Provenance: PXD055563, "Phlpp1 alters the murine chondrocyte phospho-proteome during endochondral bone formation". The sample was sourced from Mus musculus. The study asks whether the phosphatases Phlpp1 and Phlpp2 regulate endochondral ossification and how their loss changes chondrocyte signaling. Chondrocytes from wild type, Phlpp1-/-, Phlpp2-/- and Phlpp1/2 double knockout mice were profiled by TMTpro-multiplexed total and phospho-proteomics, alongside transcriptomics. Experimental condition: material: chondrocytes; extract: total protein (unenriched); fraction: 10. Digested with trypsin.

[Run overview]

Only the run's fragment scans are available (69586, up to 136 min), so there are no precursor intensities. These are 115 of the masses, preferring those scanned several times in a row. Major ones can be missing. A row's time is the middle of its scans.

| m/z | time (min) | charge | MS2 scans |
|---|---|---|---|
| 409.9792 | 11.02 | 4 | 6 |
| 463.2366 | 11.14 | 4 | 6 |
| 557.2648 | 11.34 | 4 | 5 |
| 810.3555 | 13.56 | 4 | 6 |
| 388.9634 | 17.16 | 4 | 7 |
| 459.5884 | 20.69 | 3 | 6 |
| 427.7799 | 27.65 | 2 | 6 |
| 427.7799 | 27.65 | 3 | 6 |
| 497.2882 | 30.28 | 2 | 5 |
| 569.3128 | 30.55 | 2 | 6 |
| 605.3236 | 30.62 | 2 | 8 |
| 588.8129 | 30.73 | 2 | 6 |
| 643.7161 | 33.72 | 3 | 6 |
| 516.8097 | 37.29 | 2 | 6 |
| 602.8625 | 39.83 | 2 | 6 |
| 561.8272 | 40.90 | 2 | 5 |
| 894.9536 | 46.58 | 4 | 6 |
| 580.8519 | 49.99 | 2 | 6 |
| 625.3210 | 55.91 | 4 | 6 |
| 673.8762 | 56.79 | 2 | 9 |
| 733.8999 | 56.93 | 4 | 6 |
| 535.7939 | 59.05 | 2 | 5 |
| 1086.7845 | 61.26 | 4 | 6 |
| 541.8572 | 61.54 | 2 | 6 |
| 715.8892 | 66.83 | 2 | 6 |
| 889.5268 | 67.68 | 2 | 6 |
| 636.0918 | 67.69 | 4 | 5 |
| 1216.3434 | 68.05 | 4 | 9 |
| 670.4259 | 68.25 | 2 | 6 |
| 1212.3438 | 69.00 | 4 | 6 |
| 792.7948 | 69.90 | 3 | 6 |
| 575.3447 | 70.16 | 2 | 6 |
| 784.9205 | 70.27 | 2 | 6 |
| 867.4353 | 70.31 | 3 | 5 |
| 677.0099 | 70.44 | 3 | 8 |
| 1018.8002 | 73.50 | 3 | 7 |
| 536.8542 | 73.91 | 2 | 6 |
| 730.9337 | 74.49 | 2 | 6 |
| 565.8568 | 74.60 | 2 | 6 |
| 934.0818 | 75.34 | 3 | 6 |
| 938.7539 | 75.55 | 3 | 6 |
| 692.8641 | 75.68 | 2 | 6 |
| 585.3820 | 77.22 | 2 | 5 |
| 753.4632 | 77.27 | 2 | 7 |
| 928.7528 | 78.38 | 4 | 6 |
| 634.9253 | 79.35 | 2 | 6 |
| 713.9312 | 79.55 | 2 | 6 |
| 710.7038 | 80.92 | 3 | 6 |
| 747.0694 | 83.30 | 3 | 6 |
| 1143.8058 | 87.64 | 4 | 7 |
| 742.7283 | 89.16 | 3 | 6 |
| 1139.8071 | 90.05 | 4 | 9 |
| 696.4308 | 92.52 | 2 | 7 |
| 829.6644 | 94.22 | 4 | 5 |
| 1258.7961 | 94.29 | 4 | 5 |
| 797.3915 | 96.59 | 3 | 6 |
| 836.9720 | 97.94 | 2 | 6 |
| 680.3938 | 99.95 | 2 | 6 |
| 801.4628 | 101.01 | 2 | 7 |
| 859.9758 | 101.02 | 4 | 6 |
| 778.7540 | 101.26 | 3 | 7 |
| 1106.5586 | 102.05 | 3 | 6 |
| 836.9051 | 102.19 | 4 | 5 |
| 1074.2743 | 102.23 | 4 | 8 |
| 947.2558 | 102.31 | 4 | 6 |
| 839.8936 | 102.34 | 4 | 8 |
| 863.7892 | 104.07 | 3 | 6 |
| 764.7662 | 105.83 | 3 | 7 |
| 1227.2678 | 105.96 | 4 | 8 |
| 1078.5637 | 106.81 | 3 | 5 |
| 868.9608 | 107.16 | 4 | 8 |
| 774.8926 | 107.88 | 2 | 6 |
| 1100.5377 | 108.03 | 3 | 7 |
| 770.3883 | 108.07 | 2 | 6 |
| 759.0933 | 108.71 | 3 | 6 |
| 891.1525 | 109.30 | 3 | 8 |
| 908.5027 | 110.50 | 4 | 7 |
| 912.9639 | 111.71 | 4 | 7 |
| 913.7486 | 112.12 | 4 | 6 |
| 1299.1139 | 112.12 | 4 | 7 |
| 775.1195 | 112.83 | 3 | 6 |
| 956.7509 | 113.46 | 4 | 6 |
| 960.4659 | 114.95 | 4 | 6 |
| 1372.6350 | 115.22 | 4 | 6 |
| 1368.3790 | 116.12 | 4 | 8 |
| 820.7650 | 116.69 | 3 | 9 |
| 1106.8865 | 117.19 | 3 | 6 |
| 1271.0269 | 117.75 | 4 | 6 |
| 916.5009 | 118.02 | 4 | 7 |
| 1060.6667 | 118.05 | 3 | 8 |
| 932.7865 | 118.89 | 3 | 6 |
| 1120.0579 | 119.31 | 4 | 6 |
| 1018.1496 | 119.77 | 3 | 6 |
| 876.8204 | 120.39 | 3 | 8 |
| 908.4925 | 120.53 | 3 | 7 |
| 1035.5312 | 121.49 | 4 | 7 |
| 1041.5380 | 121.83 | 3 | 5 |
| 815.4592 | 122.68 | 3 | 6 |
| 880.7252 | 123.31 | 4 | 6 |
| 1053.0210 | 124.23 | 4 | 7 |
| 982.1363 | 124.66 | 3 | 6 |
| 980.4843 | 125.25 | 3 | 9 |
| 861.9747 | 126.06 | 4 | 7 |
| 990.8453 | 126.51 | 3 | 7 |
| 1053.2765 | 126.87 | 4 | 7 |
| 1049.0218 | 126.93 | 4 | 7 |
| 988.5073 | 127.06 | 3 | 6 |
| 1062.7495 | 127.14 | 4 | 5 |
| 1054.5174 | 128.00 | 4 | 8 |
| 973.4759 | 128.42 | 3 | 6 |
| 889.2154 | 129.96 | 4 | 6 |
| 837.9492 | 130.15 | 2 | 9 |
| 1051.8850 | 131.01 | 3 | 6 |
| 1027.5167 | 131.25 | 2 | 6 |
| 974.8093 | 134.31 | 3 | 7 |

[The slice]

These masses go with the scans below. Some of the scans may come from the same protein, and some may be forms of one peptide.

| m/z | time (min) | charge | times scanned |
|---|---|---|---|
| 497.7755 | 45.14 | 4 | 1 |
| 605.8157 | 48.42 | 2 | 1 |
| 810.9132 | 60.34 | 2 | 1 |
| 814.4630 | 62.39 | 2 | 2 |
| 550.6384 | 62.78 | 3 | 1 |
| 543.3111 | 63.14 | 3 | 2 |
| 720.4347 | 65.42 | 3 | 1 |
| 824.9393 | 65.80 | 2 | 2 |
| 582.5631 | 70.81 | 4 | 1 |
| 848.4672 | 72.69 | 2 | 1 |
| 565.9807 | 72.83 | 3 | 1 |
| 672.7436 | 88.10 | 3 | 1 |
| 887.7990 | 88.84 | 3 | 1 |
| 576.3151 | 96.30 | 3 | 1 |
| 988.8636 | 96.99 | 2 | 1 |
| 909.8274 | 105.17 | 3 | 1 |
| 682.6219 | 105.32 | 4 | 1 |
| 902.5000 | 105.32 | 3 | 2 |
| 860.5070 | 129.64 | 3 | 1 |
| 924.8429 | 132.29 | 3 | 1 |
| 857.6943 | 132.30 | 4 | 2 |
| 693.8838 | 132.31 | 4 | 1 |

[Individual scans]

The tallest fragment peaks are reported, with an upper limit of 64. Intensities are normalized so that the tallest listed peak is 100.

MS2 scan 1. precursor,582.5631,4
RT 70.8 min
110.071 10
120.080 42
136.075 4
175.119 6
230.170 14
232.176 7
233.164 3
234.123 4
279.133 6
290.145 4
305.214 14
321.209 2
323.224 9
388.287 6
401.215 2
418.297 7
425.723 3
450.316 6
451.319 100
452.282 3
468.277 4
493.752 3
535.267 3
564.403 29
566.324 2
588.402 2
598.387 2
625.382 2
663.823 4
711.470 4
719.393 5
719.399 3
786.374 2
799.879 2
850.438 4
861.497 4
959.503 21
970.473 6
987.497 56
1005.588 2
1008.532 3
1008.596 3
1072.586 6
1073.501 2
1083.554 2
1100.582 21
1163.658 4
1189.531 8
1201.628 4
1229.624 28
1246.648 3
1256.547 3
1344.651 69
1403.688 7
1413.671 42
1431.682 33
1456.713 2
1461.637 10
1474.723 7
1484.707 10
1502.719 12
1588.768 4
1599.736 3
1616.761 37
Matches:
1. (tmtpro)-REEMHLEDSANFIK(tmtpro) | 0.99
Source protein: Sarcoplasmic/endoplasmic reticulum calcium ATPase 2 (Atp2a2, O55143)
Identified fragments: 110.07 -> imm H; 120.08 -> imm F; 305.21 -> whole tag; 425.72 -> b4²⁺; 451.32 -> y1; 564.40 -> y2; 663.82 -> b8-H2O²⁺; 711.47 -> y3; 719.40 -> b3; 799.88 -> b11-H2O²⁺; 850.44 -> b4; 959.50 -> a5; 970.47 -> b5-NH3; 987.50 -> b5; 1072.59 -> a6; 1083.55 -> b6-NH3; 1100.58 -> b6; 1201.63 -> a7; 1229.62 -> b7; 1344.65 -> b8; 1403.69 -> a9; 1413.67 -> b9-H2O; 1431.68 -> b9; 1474.72 -> a10; 1484.71 -> b10-H2O; 1502.72 -> b10; 1588.77 -> a11; 1599.74 -> b11-NH3; 1616.76 -> b11

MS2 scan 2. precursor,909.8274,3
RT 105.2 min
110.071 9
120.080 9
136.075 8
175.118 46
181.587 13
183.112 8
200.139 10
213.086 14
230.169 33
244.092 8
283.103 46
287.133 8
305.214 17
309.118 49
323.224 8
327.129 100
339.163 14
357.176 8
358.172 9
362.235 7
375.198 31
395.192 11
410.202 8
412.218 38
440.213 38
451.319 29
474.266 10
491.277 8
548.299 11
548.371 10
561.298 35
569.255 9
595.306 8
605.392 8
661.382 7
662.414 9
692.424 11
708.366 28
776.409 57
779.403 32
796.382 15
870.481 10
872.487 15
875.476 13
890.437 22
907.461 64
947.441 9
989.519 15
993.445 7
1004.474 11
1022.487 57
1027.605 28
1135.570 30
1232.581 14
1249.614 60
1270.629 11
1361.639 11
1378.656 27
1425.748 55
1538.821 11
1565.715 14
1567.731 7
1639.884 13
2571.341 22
Matches:
1. (tmtpro)-GEGLDVNVTLPEGDISISGPK(tmtpro) + a sodium ion in place of a proton (+21.982 Da) (site open) | 0.90
Source protein: AHNAK nucleoprotein (Ahnak, E9Q616)
Identified fragments: 305.21 -> whole tag; 362.24 -> b1; 451.32 -> y1; 491.28 -> b2; 548.30 -> b3; 548.37 -> y2; 605.39 -> y3; 661.38 -> b4; 692.42 -> y4; 776.41 -> b5; 875.48 -> b6; 989.52 -> b7; 1425.75 -> y11; 1538.82 -> y12; 1639.88 -> y13

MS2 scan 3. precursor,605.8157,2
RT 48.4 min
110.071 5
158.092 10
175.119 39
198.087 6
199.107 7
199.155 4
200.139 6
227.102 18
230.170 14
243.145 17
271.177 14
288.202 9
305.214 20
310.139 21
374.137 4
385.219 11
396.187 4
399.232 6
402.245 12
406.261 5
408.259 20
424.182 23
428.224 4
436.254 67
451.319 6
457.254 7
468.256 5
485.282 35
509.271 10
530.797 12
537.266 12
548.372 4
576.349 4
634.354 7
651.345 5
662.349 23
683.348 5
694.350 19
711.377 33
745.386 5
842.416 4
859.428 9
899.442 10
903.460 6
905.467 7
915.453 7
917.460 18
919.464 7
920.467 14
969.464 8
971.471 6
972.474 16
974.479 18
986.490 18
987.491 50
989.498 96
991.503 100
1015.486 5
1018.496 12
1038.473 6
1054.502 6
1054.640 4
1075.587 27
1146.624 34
Matches:
1. (tmtpro)-MPEM(ox)NIR | 0.98
Source protein: AHNAK nucleoprotein (Ahnak, E9Q616)
Identified fragments: 158.09 -> y1-NH3; 175.12 -> y1; 271.18 -> y2-NH3; 288.20 -> y2; 305.21 -> whole tag; 374.14 -> int. PEM(ox); 385.22 -> y3-NH3; 402.25 -> y3; 408.26 -> a1; 436.25 -> b1; 485.28 -> y4-CH4SO; 634.35 -> a3; 662.35 -> b3; 711.38 -> y6-CH4SO; 745.39 -> b4-CH4SO; 859.43 -> b5-CH4SO; 1018.50 -> b6-H2O

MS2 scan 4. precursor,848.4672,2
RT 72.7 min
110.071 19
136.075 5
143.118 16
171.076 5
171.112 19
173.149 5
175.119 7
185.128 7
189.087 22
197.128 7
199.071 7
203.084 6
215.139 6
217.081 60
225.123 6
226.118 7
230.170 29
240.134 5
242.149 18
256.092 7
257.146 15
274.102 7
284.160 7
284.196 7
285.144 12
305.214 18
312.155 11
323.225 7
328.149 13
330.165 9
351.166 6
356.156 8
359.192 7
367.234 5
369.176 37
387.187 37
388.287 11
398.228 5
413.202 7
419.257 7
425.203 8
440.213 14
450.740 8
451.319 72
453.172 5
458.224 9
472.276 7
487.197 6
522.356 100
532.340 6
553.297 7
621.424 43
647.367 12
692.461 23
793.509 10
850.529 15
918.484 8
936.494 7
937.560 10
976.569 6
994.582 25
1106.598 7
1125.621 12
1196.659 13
Matches:
1. SEIGIAMGSGTAVAK(tmtpro) | 0.99
Source protein: Sarcoplasmic/endoplasmic reticulum calcium ATPase 2 (Atp2a2, O55143)
Identified fragments: 143.12 -> int. IG-CO; 171.11 -> int. IG; 185.13 -> int. IA; 189.09 -> a2; 199.07 -> b2-H2O; 203.08 -> int. AM; 217.08 -> b2; 242.15 -> int. GIA; 284.20 -> int. IGI; 305.21 -> whole tag; 312.16 -> b3-H2O; 330.17 -> b3; 359.19 -> a4; 369.18 -> b4-H2O; 387.19 -> b4; 451.32 -> y1; 522.36 -> y2; 553.30 -> b6-H2O; 621.42 -> y3; 692.46 -> y4; 793.51 -> y5; 850.53 -> y6; 937.56 -> y7; 976.57 -> y8-H2O; 994.58 -> y8; 1125.62 -> y9; 1196.66 -> y10

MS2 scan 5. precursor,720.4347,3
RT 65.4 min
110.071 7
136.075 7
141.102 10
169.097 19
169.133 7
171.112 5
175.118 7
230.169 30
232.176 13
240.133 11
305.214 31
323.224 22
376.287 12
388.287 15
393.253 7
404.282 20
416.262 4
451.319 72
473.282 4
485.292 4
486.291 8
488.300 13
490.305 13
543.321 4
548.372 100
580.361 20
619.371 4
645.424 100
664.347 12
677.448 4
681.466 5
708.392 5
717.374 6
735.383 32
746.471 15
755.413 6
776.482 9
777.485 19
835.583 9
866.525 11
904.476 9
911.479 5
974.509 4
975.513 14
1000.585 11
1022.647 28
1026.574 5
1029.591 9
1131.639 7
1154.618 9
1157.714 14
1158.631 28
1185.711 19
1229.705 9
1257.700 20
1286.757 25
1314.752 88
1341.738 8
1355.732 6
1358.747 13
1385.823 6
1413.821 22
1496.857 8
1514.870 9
Matches:
1. (tmtpro)-VK(tmtpro)GEYEVTPPK(tmtpro) | 0.99
Source protein: AHNAK nucleoprotein (Ahnak, E9Q616)
Identified fragments: 136.08 -> imm Y; 305.21 -> whole tag; 376.29 -> a1; 404.28 -> b1; 451.32 -> y1; 548.37 -> y2; 619.37 -> int. K(tmtpro)GE; 645.42 -> y3; 746.47 -> y4; 1022.65 -> b4; 1157.71 -> a5; 1185.71 -> b5; 1286.76 -> a6; 1314.75 -> b6; 1385.82 -> a7; 1413.82 -> b7; 1496.86 -> b8-H2O; 1514.87 -> b8

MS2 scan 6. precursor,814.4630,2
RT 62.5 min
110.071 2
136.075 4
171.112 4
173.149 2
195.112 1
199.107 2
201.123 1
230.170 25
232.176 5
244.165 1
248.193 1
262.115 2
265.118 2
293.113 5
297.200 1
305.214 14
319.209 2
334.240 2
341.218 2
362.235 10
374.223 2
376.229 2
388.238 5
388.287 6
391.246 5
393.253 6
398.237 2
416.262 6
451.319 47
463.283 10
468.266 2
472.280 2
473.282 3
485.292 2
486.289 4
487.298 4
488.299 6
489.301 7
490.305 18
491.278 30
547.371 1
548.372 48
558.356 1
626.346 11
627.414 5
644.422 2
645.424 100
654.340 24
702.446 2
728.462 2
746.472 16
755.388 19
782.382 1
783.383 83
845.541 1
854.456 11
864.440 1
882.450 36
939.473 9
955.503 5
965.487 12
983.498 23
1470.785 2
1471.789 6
Against scan 5, this peptide measures about 531.37 Da lighter. Shared peaks include that scan's y1, y2, y3 and y4. Shifted by that mass: scan 5's b4 to 491.28 (b2 here), b5 to 654.34 (b3 here), b6 to 783.38 (b4 here), b7 to 882.45 (b5 here), b8 to 983.50 (b6 here).
Matches:
1. (tmtpro)-GEYEVTPPK(tmtpro) | 0.99
Source protein: AHNAK nucleoprotein (Ahnak, E9Q616)
Identified fragments: 136.08 -> imm Y; 171.11 -> int. TP-CO; 195.11 -> int. PP; 199.11 -> int. TP; 201.12 -> int. VT; 265.12 -> int. EY-CO; 293.11 -> int. EY; 305.21 -> whole tag; 334.24 -> a1; 362.24 -> b1; 451.32 -> y1; 463.28 -> a2; 491.28 -> b2; 548.37 -> y2; 626.35 -> a3; 627.41 -> y3-H2O; 645.42 -> y3; 654.34 -> b3; 728.46 -> y4-H2O; 746.47 -> y4; 755.39 -> a4; 783.38 -> b4; 845.54 -> y5; 854.46 -> a5; 864.44 -> b5-H2O; 882.45 -> b5; 955.50 -> a6; 965.49 -> b6-H2O; 983.50 -> b6

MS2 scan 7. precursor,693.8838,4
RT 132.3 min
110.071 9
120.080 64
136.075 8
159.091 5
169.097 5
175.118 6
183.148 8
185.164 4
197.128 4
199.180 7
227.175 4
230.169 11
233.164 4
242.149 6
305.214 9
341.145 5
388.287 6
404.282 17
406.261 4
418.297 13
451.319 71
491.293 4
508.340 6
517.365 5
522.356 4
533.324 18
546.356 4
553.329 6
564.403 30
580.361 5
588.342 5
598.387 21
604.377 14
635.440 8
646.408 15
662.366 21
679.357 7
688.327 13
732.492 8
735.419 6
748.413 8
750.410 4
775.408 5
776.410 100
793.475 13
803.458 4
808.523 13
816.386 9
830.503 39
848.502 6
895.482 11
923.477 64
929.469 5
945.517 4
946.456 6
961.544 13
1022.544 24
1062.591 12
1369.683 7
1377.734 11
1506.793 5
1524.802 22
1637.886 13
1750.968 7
Matches:
1. (tmtpro)-VEENFVILFSDLTMHELK(tmtpro) | 0.99
Source protein: Transcription elongation factor SPT5 (Supt5h, O55201)
Identified fragments: 110.07 -> imm H; 120.08 -> imm F; 199.18 -> int. IL-CO; 227.18 -> int. IL; 305.21 -> whole tag; 404.28 -> b1; 451.32 -> y1; 533.32 -> b2; 564.40 -> y2; 588.34 -> y7²⁺; 662.37 -> b3; 748.41 -> a4; 776.41 -> b4; 830.50 -> y4; 895.48 -> a5; 923.48 -> b5; 961.54 -> y5; 1022.54 -> b6; 1062.59 -> y6; 1377.73 -> y9; 1506.79 -> y10-H2O; 1524.80 -> y10; 1637.89 -> y11; 1750.97 -> y12

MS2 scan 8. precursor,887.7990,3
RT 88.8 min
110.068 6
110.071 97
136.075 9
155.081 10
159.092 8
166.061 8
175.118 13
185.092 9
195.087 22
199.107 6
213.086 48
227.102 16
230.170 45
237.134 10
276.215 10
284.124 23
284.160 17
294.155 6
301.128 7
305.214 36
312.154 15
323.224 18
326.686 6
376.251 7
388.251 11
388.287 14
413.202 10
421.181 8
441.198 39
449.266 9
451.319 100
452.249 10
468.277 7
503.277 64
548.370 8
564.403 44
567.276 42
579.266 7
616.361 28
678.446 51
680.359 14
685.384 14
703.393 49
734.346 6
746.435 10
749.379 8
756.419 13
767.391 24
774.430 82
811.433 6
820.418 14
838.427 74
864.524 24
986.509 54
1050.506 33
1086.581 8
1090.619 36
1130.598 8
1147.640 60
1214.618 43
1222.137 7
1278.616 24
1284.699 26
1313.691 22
Matches:
1. (tmtpro)-M(ox)DISAPDVEVHGPEWNLK(tmtpro) | 0.99
Source protein: AHNAK nucleoprotein (Ahnak, E9Q616)
Identified fragments: 110.07 -> imm H; 155.08 -> int. GP; 159.09 -> imm W; 185.09 -> int. PD-CO; 195.09 -> int. HG; 199.11 -> int. PE-CO; 213.09 -> int. PD; 227.10 -> int. PE; 237.13 -> int. VH; 284.12 -> int. APD; 294.16 -> int. VHG; 301.13 -> int. WN; 305.21 -> whole tag; 312.15 -> int. PDV; 421.18 -> int. HGPE; 441.20 -> int. PDVE; 451.32 -> y1; 452.25 -> b1; 503.28 -> b2-CH4SO; 564.40 -> y2; 567.28 -> b2; 616.36 -> b3-CH4SO; 678.45 -> y3; 680.36 -> b3; 703.39 -> b4-CH4SO; 749.38 -> b4-H2O; 767.39 -> b4; 774.43 -> b5-CH4SO; 820.42 -> b5-H2O; 838.43 -> b5; 864.52 -> y4; 986.51 -> b7-CH4SO; 1050.51 -> b7; 1090.62 -> y6; 1147.64 -> y7; 1214.62 -> b9-CH4SO; 1278.62 -> b9; 1284.70 -> y8; 1313.69 -> b10-CH4SO

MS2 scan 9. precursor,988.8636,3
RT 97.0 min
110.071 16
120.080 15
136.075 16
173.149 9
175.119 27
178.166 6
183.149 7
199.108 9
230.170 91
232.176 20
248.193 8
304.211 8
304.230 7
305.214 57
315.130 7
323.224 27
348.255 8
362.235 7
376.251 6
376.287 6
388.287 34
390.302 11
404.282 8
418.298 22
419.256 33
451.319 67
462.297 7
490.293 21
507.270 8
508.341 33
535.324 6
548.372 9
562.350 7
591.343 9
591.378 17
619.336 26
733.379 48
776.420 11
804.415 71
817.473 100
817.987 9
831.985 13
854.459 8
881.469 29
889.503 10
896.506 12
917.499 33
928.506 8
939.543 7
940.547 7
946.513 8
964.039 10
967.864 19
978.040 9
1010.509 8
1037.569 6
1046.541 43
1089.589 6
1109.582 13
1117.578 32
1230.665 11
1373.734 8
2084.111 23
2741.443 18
Matches:
1. (tmtpro)-NAENAIEALK(tmtpro)EYEPEM(ox)GK(tmtpro) | 0.99
Source protein: Sarcoplasmic/endoplasmic reticulum calcium ATPase 2 (Atp2a2, O55143) (or a close relative)
Identified fragments: 136.08 -> imm Y; 305.21 -> whole tag; 315.13 -> int. AEN; 419.26 -> b1; 451.32 -> y1; 462.30 -> a2; 490.29 -> b2; 508.34 -> y2; 562.35 -> int. K(tmtpro)E; 591.34 -> a3; 591.38 -> y3-CH4SO; 619.34 -> b3; 733.38 -> b4; 776.42 -> a5; 804.42 -> b5; 817.47 -> y5-CH4SO; 831.99 -> b10²⁺; 854.46 -> int. K(tmtpro)EYE; 881.47 -> y5; 889.50 -> a6; 896.51 -> b11²⁺; 917.50 -> b6; 946.51 -> y6-CH4SO; 978.04 -> b12²⁺; 1010.51 -> y6; 1046.54 -> b7; 1089.59 -> a8; 1109.58 -> y7-CH4SO; 1117.58 -> b8; 1230.67 -> b9; 2084.11 -> b13

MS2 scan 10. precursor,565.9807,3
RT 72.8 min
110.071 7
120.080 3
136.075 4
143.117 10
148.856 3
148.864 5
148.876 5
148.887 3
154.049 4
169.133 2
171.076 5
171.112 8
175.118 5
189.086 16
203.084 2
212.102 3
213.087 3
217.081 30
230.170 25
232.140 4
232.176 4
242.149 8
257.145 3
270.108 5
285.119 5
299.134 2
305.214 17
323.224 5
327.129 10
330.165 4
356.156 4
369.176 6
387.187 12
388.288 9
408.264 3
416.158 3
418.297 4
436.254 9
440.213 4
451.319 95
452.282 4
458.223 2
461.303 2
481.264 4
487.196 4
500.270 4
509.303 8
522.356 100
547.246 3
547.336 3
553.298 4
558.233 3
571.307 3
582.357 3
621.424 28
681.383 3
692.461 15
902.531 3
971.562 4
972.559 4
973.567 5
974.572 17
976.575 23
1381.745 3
Same neutral mass as scan 4, in a different charge state and at about the same time. The peaks in common include scan 4's b2, b3, b4, y1, y2, y3 and y4.
Matches:
1. SEIGIAMGSGTAVAK(tmtpro) | 0.99
Source protein: Sarcoplasmic/endoplasmic reticulum calcium ATPase 2 (Atp2a2, O55143)
Identified fragments: 143.12 -> int. IG-CO; 171.11 -> int. IG; 189.09 -> a2; 203.08 -> int. AM; 217.08 -> b2; 242.15 -> int. GIA; 305.21 -> whole tag; 330.17 -> b3; 369.18 -> b4-H2O; 387.19 -> b4; 451.32 -> y1; 500.27 -> b5; 522.36 -> y2; 553.30 -> b6-H2O; 571.31 -> b6; 621.42 -> y3; 692.46 -> y4; 976.58 -> y8-H2O

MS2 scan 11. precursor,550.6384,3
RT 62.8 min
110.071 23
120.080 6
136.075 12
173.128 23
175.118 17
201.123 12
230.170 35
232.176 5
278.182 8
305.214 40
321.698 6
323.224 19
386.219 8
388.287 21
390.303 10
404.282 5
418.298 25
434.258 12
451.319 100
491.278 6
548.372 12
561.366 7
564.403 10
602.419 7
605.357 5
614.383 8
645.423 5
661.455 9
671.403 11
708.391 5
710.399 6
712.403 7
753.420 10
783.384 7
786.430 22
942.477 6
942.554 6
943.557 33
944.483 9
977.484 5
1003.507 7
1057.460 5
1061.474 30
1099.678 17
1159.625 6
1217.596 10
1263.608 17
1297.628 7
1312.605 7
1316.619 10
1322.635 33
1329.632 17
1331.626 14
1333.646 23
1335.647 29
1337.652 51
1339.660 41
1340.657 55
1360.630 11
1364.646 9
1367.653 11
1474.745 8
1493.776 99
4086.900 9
Matches: unassigned

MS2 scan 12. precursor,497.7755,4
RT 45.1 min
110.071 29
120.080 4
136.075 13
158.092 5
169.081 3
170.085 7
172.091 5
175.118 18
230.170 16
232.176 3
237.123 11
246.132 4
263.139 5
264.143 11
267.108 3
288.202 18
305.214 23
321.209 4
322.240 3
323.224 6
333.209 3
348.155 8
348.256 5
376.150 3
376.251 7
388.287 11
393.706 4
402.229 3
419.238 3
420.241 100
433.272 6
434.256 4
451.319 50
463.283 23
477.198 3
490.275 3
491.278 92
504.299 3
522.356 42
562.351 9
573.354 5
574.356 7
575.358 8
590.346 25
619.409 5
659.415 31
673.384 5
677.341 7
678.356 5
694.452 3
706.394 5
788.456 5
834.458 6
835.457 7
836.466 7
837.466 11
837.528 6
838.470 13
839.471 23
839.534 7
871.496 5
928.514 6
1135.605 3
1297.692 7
Matches: unidentified

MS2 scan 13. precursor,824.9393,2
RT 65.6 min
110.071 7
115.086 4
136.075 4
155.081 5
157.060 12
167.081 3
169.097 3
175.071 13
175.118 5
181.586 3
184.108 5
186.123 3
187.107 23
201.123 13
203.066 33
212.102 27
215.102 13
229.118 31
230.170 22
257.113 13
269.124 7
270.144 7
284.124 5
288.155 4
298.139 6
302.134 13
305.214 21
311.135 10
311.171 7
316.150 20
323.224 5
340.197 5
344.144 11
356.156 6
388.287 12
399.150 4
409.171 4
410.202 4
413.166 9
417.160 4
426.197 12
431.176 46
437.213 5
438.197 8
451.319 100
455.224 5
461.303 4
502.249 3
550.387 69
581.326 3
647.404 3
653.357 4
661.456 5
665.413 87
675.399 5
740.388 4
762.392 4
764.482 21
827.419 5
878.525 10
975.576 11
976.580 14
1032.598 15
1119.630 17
Matches:
1. SDIDVSGPNVDVK(tmtpro) | 0.99
Source protein: AHNAK nucleoprotein (Ahnak, E9Q616)
Identified fragments: 155.08 -> int. GP; 169.10 -> int. VS-H2O; 175.07 -> a2; 184.11 -> int. PN-CO; 187.11 -> int. VS; 201.12 -> int. DI-CO; 203.07 -> b2; 212.10 -> int. PN; 215.10 -> int. DV; 229.12 -> int. DI; 269.12 -> int. GPN; 284.12 -> int. DVS-H2O; 288.16 -> a3; 298.14 -> b3-H2O; 302.13 -> int. DVS; 305.21 -> whole tag; 311.17 -> int. PNV; 316.15 -> b3; 344.14 -> int. DID; 356.16 -> int. SGPN; 413.17 -> b4-H2O; 426.20 -> int. PNVD; 431.18 -> b4; 451.32 -> y1; 550.39 -> y2; 647.40 -> y3-H2O; 665.41 -> y3; 764.48 -> y4; 878.53 -> y5; 975.58 -> y6; 976.58 -> y6 iso1; 1032.60 -> y7; 1119.63 -> y8

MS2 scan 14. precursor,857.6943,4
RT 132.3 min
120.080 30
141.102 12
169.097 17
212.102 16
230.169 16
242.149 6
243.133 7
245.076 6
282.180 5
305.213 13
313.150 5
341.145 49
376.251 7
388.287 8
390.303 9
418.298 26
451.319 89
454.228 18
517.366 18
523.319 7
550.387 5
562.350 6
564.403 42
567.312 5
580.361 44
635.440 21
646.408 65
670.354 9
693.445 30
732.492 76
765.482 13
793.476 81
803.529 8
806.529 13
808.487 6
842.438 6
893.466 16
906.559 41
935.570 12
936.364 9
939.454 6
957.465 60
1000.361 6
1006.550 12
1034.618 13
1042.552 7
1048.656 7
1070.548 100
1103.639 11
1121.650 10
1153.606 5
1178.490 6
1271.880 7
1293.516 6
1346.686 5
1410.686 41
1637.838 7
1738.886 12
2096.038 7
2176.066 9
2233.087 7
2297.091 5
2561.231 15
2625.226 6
Matches:
1. (tmtpro)-IVEFLQSFDEITAM(ox)TGDGVNDAPALK(tmtpro) and a sodium ion in place of a proton (+21.982 Da), position not fixed by the fragments | 0.90
Source protein: Sarcoplasmic/endoplasmic reticulum calcium ATPase 2 (Atp2a2, O55143)
Identified fragments: 120.08 -> imm F; 141.10 -> int. AP-CO; 169.10 -> int. AP; 242.15 -> int. LQ; 282.18 -> int. PAL; 305.21 -> whole tag; 390.30 -> a1; 418.30 -> b1; 451.32 -> y1; 517.37 -> b2; 564.40 -> y2; 635.44 -> y3; 646.41 -> b3; 732.49 -> y4; 765.48 -> a4; 793.48 -> b4; 803.53 -> y5; 906.56 -> b5; 1034.62 -> b6; 1103.64 -> b7-H2O; 1121.65 -> b7; 2096.04 -> y18-CH4SO; 2176.07 -> b17-CH4SO; 2233.09 -> b18-CH4SO; 2297.09 -> b18; 2561.23 -> b21-CH4SO; 2625.23 -> b21

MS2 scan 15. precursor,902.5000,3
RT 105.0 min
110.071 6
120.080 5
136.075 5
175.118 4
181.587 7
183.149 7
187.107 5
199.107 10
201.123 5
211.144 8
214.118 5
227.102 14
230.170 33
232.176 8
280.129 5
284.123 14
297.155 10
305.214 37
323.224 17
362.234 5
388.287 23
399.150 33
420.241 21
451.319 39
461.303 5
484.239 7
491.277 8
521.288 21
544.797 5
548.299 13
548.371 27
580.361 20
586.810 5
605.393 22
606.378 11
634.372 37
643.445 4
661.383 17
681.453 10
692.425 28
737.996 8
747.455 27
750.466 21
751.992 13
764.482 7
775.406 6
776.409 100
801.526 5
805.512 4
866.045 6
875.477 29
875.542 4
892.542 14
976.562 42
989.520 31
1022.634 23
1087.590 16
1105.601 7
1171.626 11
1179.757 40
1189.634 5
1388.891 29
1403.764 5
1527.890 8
Relative to scan 2, the neutral mass is about 21.98 Da lighter. Shared peaks include that scan's b4, b5, b6, b7, y1, y2, y3 and y4. Shifted by that mass: that scan's y11 to 1403.76.
Matches:
1. (tmtpro)-GEGLDVNVTLPEGDISISGPK(tmtpro) | 0.99
Source protein: AHNAK nucleoprotein (Ahnak, E9Q616)
Identified fragments: 284.12 -> int. PEG; 305.21 -> whole tag; 362.23 -> b1; 399.15 -> int. PEGD; 451.32 -> y1; 491.28 -> b2; 548.30 -> b3; 548.37 -> y2; 605.39 -> y3; 661.38 -> b4; 692.43 -> y4; 776.41 -> b5; 805.51 -> y5; 875.48 -> b6; 892.54 -> y6; 989.52 -> b7; 1171.63 -> b9-H2O; 1189.63 -> b9; 1403.76 -> y11
Further peaks fit a co-eluting peptide: (tmtpro)-DTIIK(tmtpro)PLLVEPEGLEK(tmtpro) (3+, m/z 902.89): 521.29 -> b2; 580.36 -> y2; 634.37 -> b3; 747.46 -> b4; 750.47 -> y4; 976.56 -> y6; 1105.60 -> y7; 1179.76 -> b5; 1527.89 -> y11

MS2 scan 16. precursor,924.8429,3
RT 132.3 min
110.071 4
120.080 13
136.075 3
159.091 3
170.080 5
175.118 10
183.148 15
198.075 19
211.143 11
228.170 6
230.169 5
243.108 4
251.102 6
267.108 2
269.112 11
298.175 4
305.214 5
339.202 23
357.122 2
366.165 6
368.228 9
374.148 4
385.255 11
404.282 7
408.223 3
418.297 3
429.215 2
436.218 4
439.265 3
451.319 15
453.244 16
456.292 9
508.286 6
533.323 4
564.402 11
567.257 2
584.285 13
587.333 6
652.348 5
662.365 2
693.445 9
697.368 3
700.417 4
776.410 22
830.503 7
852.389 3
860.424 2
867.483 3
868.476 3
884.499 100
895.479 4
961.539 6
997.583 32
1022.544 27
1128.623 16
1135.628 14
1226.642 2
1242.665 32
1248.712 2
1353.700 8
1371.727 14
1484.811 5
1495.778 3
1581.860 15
Same neutral mass as scan 7, in a different charge state and at about the same time. Shared peaks include scan 7's b2, b3, b4, b6, y1, y2, y4 and y5.
Matches:
1. (tmtpro)-VEENFVILFSDLTMHELK(tmtpro) | 0.99
Source protein: Transcription elongation factor SPT5 (Supt5h, O55201)
Identified fragments: 110.07 -> imm H; 120.08 -> imm F; 305.21 -> whole tag; 404.28 -> b1; 451.32 -> y1; 533.32 -> b2; 564.40 -> y2; 662.37 -> b3; 693.45 -> y3; 776.41 -> b4; 830.50 -> y4; 961.54 -> y5; 1022.54 -> b6; 1135.63 -> b7; 1248.71 -> b8

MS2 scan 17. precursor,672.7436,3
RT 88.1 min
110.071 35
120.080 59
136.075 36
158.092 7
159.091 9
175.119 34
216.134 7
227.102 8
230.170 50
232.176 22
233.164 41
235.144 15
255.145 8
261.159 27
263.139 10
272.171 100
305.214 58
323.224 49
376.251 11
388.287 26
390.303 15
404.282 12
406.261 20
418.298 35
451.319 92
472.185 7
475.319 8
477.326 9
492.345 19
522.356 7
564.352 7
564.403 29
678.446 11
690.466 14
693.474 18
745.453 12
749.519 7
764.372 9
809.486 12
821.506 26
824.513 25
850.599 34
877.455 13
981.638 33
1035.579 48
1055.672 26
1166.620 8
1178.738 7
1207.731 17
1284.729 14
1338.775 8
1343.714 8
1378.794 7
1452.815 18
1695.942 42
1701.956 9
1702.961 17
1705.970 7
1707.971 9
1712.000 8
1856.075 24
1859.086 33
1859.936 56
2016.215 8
Matches:
1. (tmtpro)-LK(tmtpro)MPEMNIK(tmtpro) | 0.99
Source protein: AHNAK nucleoprotein (Ahnak, E9Q616)
Identified fragments: 305.21 -> whole tag; 390.30 -> a1; 418.30 -> b1; 451.32 -> y1; 472.19 -> int. PEMN; 564.40 -> y2; 678.45 -> y3; 809.49 -> y4; 850.60 -> b2; 981.64 -> b3; 1035.58 -> y6; 1166.62 -> y7; 1207.73 -> b5; 1338.78 -> b6; 1452.82 -> b7; 2016.22 -> precursor

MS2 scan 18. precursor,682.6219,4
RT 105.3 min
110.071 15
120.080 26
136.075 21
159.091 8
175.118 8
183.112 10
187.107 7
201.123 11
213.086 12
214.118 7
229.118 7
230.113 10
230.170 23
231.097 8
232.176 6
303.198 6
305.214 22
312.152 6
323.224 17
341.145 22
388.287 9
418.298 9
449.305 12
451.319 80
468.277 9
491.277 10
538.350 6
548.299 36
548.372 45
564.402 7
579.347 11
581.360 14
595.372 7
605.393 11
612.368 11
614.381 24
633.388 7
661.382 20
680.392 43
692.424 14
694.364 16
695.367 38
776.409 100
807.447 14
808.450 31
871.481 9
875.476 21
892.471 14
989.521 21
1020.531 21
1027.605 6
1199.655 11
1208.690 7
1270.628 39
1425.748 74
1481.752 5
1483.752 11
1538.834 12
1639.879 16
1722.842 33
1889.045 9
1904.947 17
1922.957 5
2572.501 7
Same neutral mass as scan 2, at another charge and at about the same time. The peaks in common include that scan's b7, y1, y2, y3, y4, y11, y12 and y13.
Matches:
1. (tmtpro)-GEGLDVNVTLPEGDISISGPK(tmtpro) plus a sodium ion in place of a proton (+21.982 Da), site not determined | 0.90
Source protein: AHNAK nucleoprotein (Ahnak, E9Q616)
Identified fragments: 183.11 -> int. VT-H2O; 201.12 -> int. VT; 214.12 -> int. VN; 229.12 -> int. LD; 303.20 -> y3²⁺; 305.21 -> whole tag; 451.32 -> y1; 491.28 -> b2; 548.30 -> b3; 548.37 -> y2; 605.39 -> y3; 633.39 -> a4; 661.38 -> b4; 692.42 -> y4; 776.41 -> b5; 875.48 -> b6; 989.52 -> b7; 1199.66 -> y9; 1425.75 -> y11; 1538.83 -> y12; 1639.88 -> y13; 1722.84 -> b14; 1904.95 -> b16-H2O; 1922.96 -> b16

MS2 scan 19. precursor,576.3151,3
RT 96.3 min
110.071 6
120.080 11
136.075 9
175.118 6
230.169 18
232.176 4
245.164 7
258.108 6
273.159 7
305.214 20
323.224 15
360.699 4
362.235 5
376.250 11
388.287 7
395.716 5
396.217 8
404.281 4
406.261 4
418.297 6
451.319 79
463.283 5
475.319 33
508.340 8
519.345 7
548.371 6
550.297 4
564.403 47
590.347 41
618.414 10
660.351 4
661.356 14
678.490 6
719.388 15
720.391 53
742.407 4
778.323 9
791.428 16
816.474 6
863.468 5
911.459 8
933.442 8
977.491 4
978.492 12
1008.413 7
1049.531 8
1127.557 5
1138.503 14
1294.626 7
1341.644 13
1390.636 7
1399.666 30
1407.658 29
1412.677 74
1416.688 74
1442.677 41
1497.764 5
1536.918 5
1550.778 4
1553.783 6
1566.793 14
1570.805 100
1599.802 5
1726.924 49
Matches:
1. (tmtpro)-MNVFDTELK(tmtpro) with a sodium ion in place of a proton (+21.982 Da); the site is not settled | 0.40
Source protein: Sarcoplasmic/endoplasmic reticulum calcium ATPase 2 (Atp2a2, O55143), if the peptide is right
Identified fragments: 120.08 -> imm F; 305.21 -> whole tag; 451.32 -> y1; 550.30 -> b2; 564.40 -> y2; 933.44 -> b5; 1726.92 -> precursor

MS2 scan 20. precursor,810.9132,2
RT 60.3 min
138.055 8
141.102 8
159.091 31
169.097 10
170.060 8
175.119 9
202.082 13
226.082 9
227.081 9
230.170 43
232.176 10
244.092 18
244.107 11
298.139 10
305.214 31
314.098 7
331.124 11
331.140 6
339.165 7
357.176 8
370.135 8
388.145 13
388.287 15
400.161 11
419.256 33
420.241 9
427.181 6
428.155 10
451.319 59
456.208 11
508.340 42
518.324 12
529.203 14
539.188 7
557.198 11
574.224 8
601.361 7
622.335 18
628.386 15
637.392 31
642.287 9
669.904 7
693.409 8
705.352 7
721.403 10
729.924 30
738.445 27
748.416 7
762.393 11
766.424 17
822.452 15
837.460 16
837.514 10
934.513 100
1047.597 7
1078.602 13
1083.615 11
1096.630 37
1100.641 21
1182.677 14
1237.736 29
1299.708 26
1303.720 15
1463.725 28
Matches:
1. WGSNELPAEEGK(tmtpro) | 0.99
Source protein: Sarcoplasmic/endoplasmic reticulum calcium ATPase 2 (Atp2a2, O55143)
Identified fragments: 159.09 -> imm W; 244.11 -> b2; 298.14 -> int. PAE; 305.21 -> whole tag; 331.12 -> int. SNE; 331.14 -> b3; 339.17 -> int. NEL-H2O; 357.18 -> int. NEL; 388.15 -> int. GSNE; 427.18 -> int. PAEE; 428.16 -> b4-NH3; 451.32 -> y1; 508.34 -> y2; 557.20 -> b5-NH3; 574.22 -> b5; 748.42 -> y4-H2O; 766.42 -> y4; 837.46 -> y5; 934.51 -> y6; 1047.60 -> y7

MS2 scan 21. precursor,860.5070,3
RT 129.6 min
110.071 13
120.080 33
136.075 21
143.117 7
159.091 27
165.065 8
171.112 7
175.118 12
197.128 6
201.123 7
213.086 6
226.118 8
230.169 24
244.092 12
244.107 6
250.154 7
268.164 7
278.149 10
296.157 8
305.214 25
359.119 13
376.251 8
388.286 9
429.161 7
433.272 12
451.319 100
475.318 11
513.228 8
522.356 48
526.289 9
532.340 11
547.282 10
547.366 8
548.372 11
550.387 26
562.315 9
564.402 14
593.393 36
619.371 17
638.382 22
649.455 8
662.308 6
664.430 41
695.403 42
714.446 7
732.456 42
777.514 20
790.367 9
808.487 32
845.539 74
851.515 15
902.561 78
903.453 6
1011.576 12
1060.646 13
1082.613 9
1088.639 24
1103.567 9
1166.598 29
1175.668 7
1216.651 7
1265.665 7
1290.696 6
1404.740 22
Matches:
1. (tmtpro)-QVSLLGWSDGGITALIAAAK(tmtpro) | 0.99
Source protein: Serine hydrolase BPHL (Bphl, Q8R164)
Identified fragments: 143.12 -> int. LG-CO; 159.09 -> imm W; 171.11 -> int. LG; 201.12 -> int. SL; 244.11 -> int. GW; 305.21 -> whole tag; 433.27 -> b1; 451.32 -> y1; 522.36 -> y2; 532.34 -> b2; 593.39 -> y3; 619.37 -> b3; 664.43 -> y4; 714.45 -> b4-H2O; 732.46 -> b4; 777.51 -> y5; 845.54 -> b5; 902.56 -> b6; 1060.65 -> a7; 1088.64 -> b7; 1175.67 -> b8; 1290.70 -> b9; 1404.74 -> b11

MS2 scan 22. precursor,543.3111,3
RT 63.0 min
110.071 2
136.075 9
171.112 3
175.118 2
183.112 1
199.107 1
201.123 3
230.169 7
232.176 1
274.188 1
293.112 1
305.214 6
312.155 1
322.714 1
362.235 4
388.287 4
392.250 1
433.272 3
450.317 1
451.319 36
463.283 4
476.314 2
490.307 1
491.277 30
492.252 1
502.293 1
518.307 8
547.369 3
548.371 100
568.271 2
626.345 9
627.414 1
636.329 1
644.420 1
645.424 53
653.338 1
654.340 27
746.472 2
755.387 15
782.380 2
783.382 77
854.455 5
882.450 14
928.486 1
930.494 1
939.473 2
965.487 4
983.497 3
The same neutral mass as scan 6, at another charge and at about the same time. The peaks in common include scan 6's b3, b4, b5, b6, y1, y2, y3 and y4.
Matches:
1. (tmtpro)-GEYEVTPPK(tmtpro) | 0.99
Source protein: AHNAK nucleoprotein (Ahnak, E9Q616)
Identified fragments: 136.08 -> imm Y; 171.11 -> int. TP-CO; 183.11 -> int. VT-H2O; 199.11 -> int. TP; 201.12 -> int. VT; 293.11 -> int. EY; 305.21 -> whole tag; 362.24 -> b1; 451.32 -> y1; 463.28 -> a2; 491.28 -> b2; 548.37 -> y2; 626.35 -> a3; 627.41 -> y3-H2O; 636.33 -> b3-H2O; 645.42 -> y3; 654.34 -> b3; 746.47 -> y4; 755.39 -> a4; 783.38 -> b4; 854.46 -> a5; 882.45 -> b5; 965.49 -> b6-H2O; 983.50 -> b6

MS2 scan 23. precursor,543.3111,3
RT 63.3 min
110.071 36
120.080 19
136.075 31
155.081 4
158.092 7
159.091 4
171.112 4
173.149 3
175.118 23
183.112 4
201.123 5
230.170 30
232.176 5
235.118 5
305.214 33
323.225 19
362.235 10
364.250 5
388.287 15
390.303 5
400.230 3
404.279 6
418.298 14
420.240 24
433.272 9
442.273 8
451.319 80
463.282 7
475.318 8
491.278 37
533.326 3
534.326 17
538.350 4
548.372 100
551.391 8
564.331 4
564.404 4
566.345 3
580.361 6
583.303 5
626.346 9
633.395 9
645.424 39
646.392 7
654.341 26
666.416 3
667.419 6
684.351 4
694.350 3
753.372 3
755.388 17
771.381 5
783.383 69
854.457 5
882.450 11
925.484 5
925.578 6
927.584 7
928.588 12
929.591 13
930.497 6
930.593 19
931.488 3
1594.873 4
The same precursor as scan 22 and at about the same time. Shared peaks include scan 22's b1, b2, b3, b4, b5, y1, y2 and y3.
Matches:
1. (tmtpro)-GEYEVTPPK(tmtpro) | 0.99
Source protein: AHNAK nucleoprotein (Ahnak, E9Q616)
Identified fragments: 136.08 -> imm Y; 183.11 -> int. VT-H2O; 201.12 -> int. VT; 305.21 -> whole tag; 362.24 -> b1; 451.32 -> y1; 463.28 -> a2; 491.28 -> b2; 548.37 -> y2; 626.35 -> a3; 645.42 -> y3; 654.34 -> b3; 755.39 -> a4; 783.38 -> b4; 854.46 -> a5; 882.45 -> b5

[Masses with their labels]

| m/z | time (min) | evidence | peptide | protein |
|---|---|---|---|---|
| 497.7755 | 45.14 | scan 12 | not assigned | - |
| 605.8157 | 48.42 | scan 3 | (tmtpro)-MPEM(ox)NIR | Ahnak |
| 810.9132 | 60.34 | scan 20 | WGSNELPAEEGK(tmtpro) | Atp2a2 |
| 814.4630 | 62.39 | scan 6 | (tmtpro)-GEYEVTPPK(tmtpro) | Ahnak |
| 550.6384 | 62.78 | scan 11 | not assigned | - |
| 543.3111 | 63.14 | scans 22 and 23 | (tmtpro)-GEYEVTPPK(tmtpro) | Ahnak |
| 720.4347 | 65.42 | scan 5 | (tmtpro)-VK(tmtpro)GEYEVTPPK(tmtpro) | Ahnak |
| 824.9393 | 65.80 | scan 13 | SDIDVSGPNVDVK(tmtpro) | Ahnak |
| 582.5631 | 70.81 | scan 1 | (tmtpro)-REEMHLEDSANFIK(tmtpro) | Atp2a2 |
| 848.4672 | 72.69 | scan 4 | SEIGIAMGSGTAVAK(tmtpro) | Atp2a2 |
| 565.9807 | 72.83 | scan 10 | SEIGIAMGSGTAVAK(tmtpro) | Atp2a2 |
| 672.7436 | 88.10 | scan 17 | (tmtpro)-LK(tmtpro)MPEMNIK(tmtpro) | Ahnak |
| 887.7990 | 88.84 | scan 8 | (tmtpro)-M(ox)DISAPDVEVHGPEWNLK(tmtpro) | Ahnak |
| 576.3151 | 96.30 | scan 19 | (tmtpro)-MNVFDTELK(tmtpro) with a sodium ion in place of a proton (+21.982 Da) (unlocalised) (only a guess) | Atp2a2, if the peptide is right |
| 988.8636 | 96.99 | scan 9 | (tmtpro)-NAENAIEALK(tmtpro)EYEPEM(ox)GK(tmtpro) | Atp2a2 (or a close relative) |
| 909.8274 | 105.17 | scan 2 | (tmtpro)-GEGLDVNVTLPEGDISISGPK(tmtpro) and a sodium ion in place of a proton (+21.982 Da), position not fixed by the fragments | Ahnak |
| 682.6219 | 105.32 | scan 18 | (tmtpro)-GEGLDVNVTLPEGDISISGPK(tmtpro) plus a sodium ion in place of a proton (+21.982 Da), site not determined | Ahnak |
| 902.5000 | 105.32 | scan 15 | (tmtpro)-GEGLDVNVTLPEGDISISGPK(tmtpro) | Ahnak |
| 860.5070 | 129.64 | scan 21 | (tmtpro)-QVSLLGWSDGGITALIAAAK(tmtpro) | Bphl |
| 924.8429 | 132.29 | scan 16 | (tmtpro)-VEENFVILFSDLTMHELK(tmtpro) | Supt5h |
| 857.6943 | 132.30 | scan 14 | (tmtpro)-IVEFLQSFDEITAM(ox)TGDGVNDAPALK(tmtpro) and a sodium ion in place of a proton (+21.982 Da), position not fixed by the fragments | Atp2a2 |
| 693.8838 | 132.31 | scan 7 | (tmtpro)-VEENFVILFSDLTMHELK(tmtpro) | Supt5h |

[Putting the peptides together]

- Scans 1, 4, 9, 10, 14 and 20: 5 peptides of Sarcoplasmic/endoplasmic reticulum calcium ATPase 2 (Atp2a2, O55143). These scans cover residues 36-47, 111-128, 572-585, 686-711 and 713-727 of its 1044 residues. 1 of the peptides could also come from a close relative. Scan 19 may belong here too.
- Scans 2, 3, 5, 6, 8, 13, 15, 17, 18, 22 and 23: 7 peptides of AHNAK nucleoprotein (Ahnak, E9Q616). These scans cover residues 616-633, 644-664, 712-722, 807-813, 903-915 and 933-941 of its 5656 residues.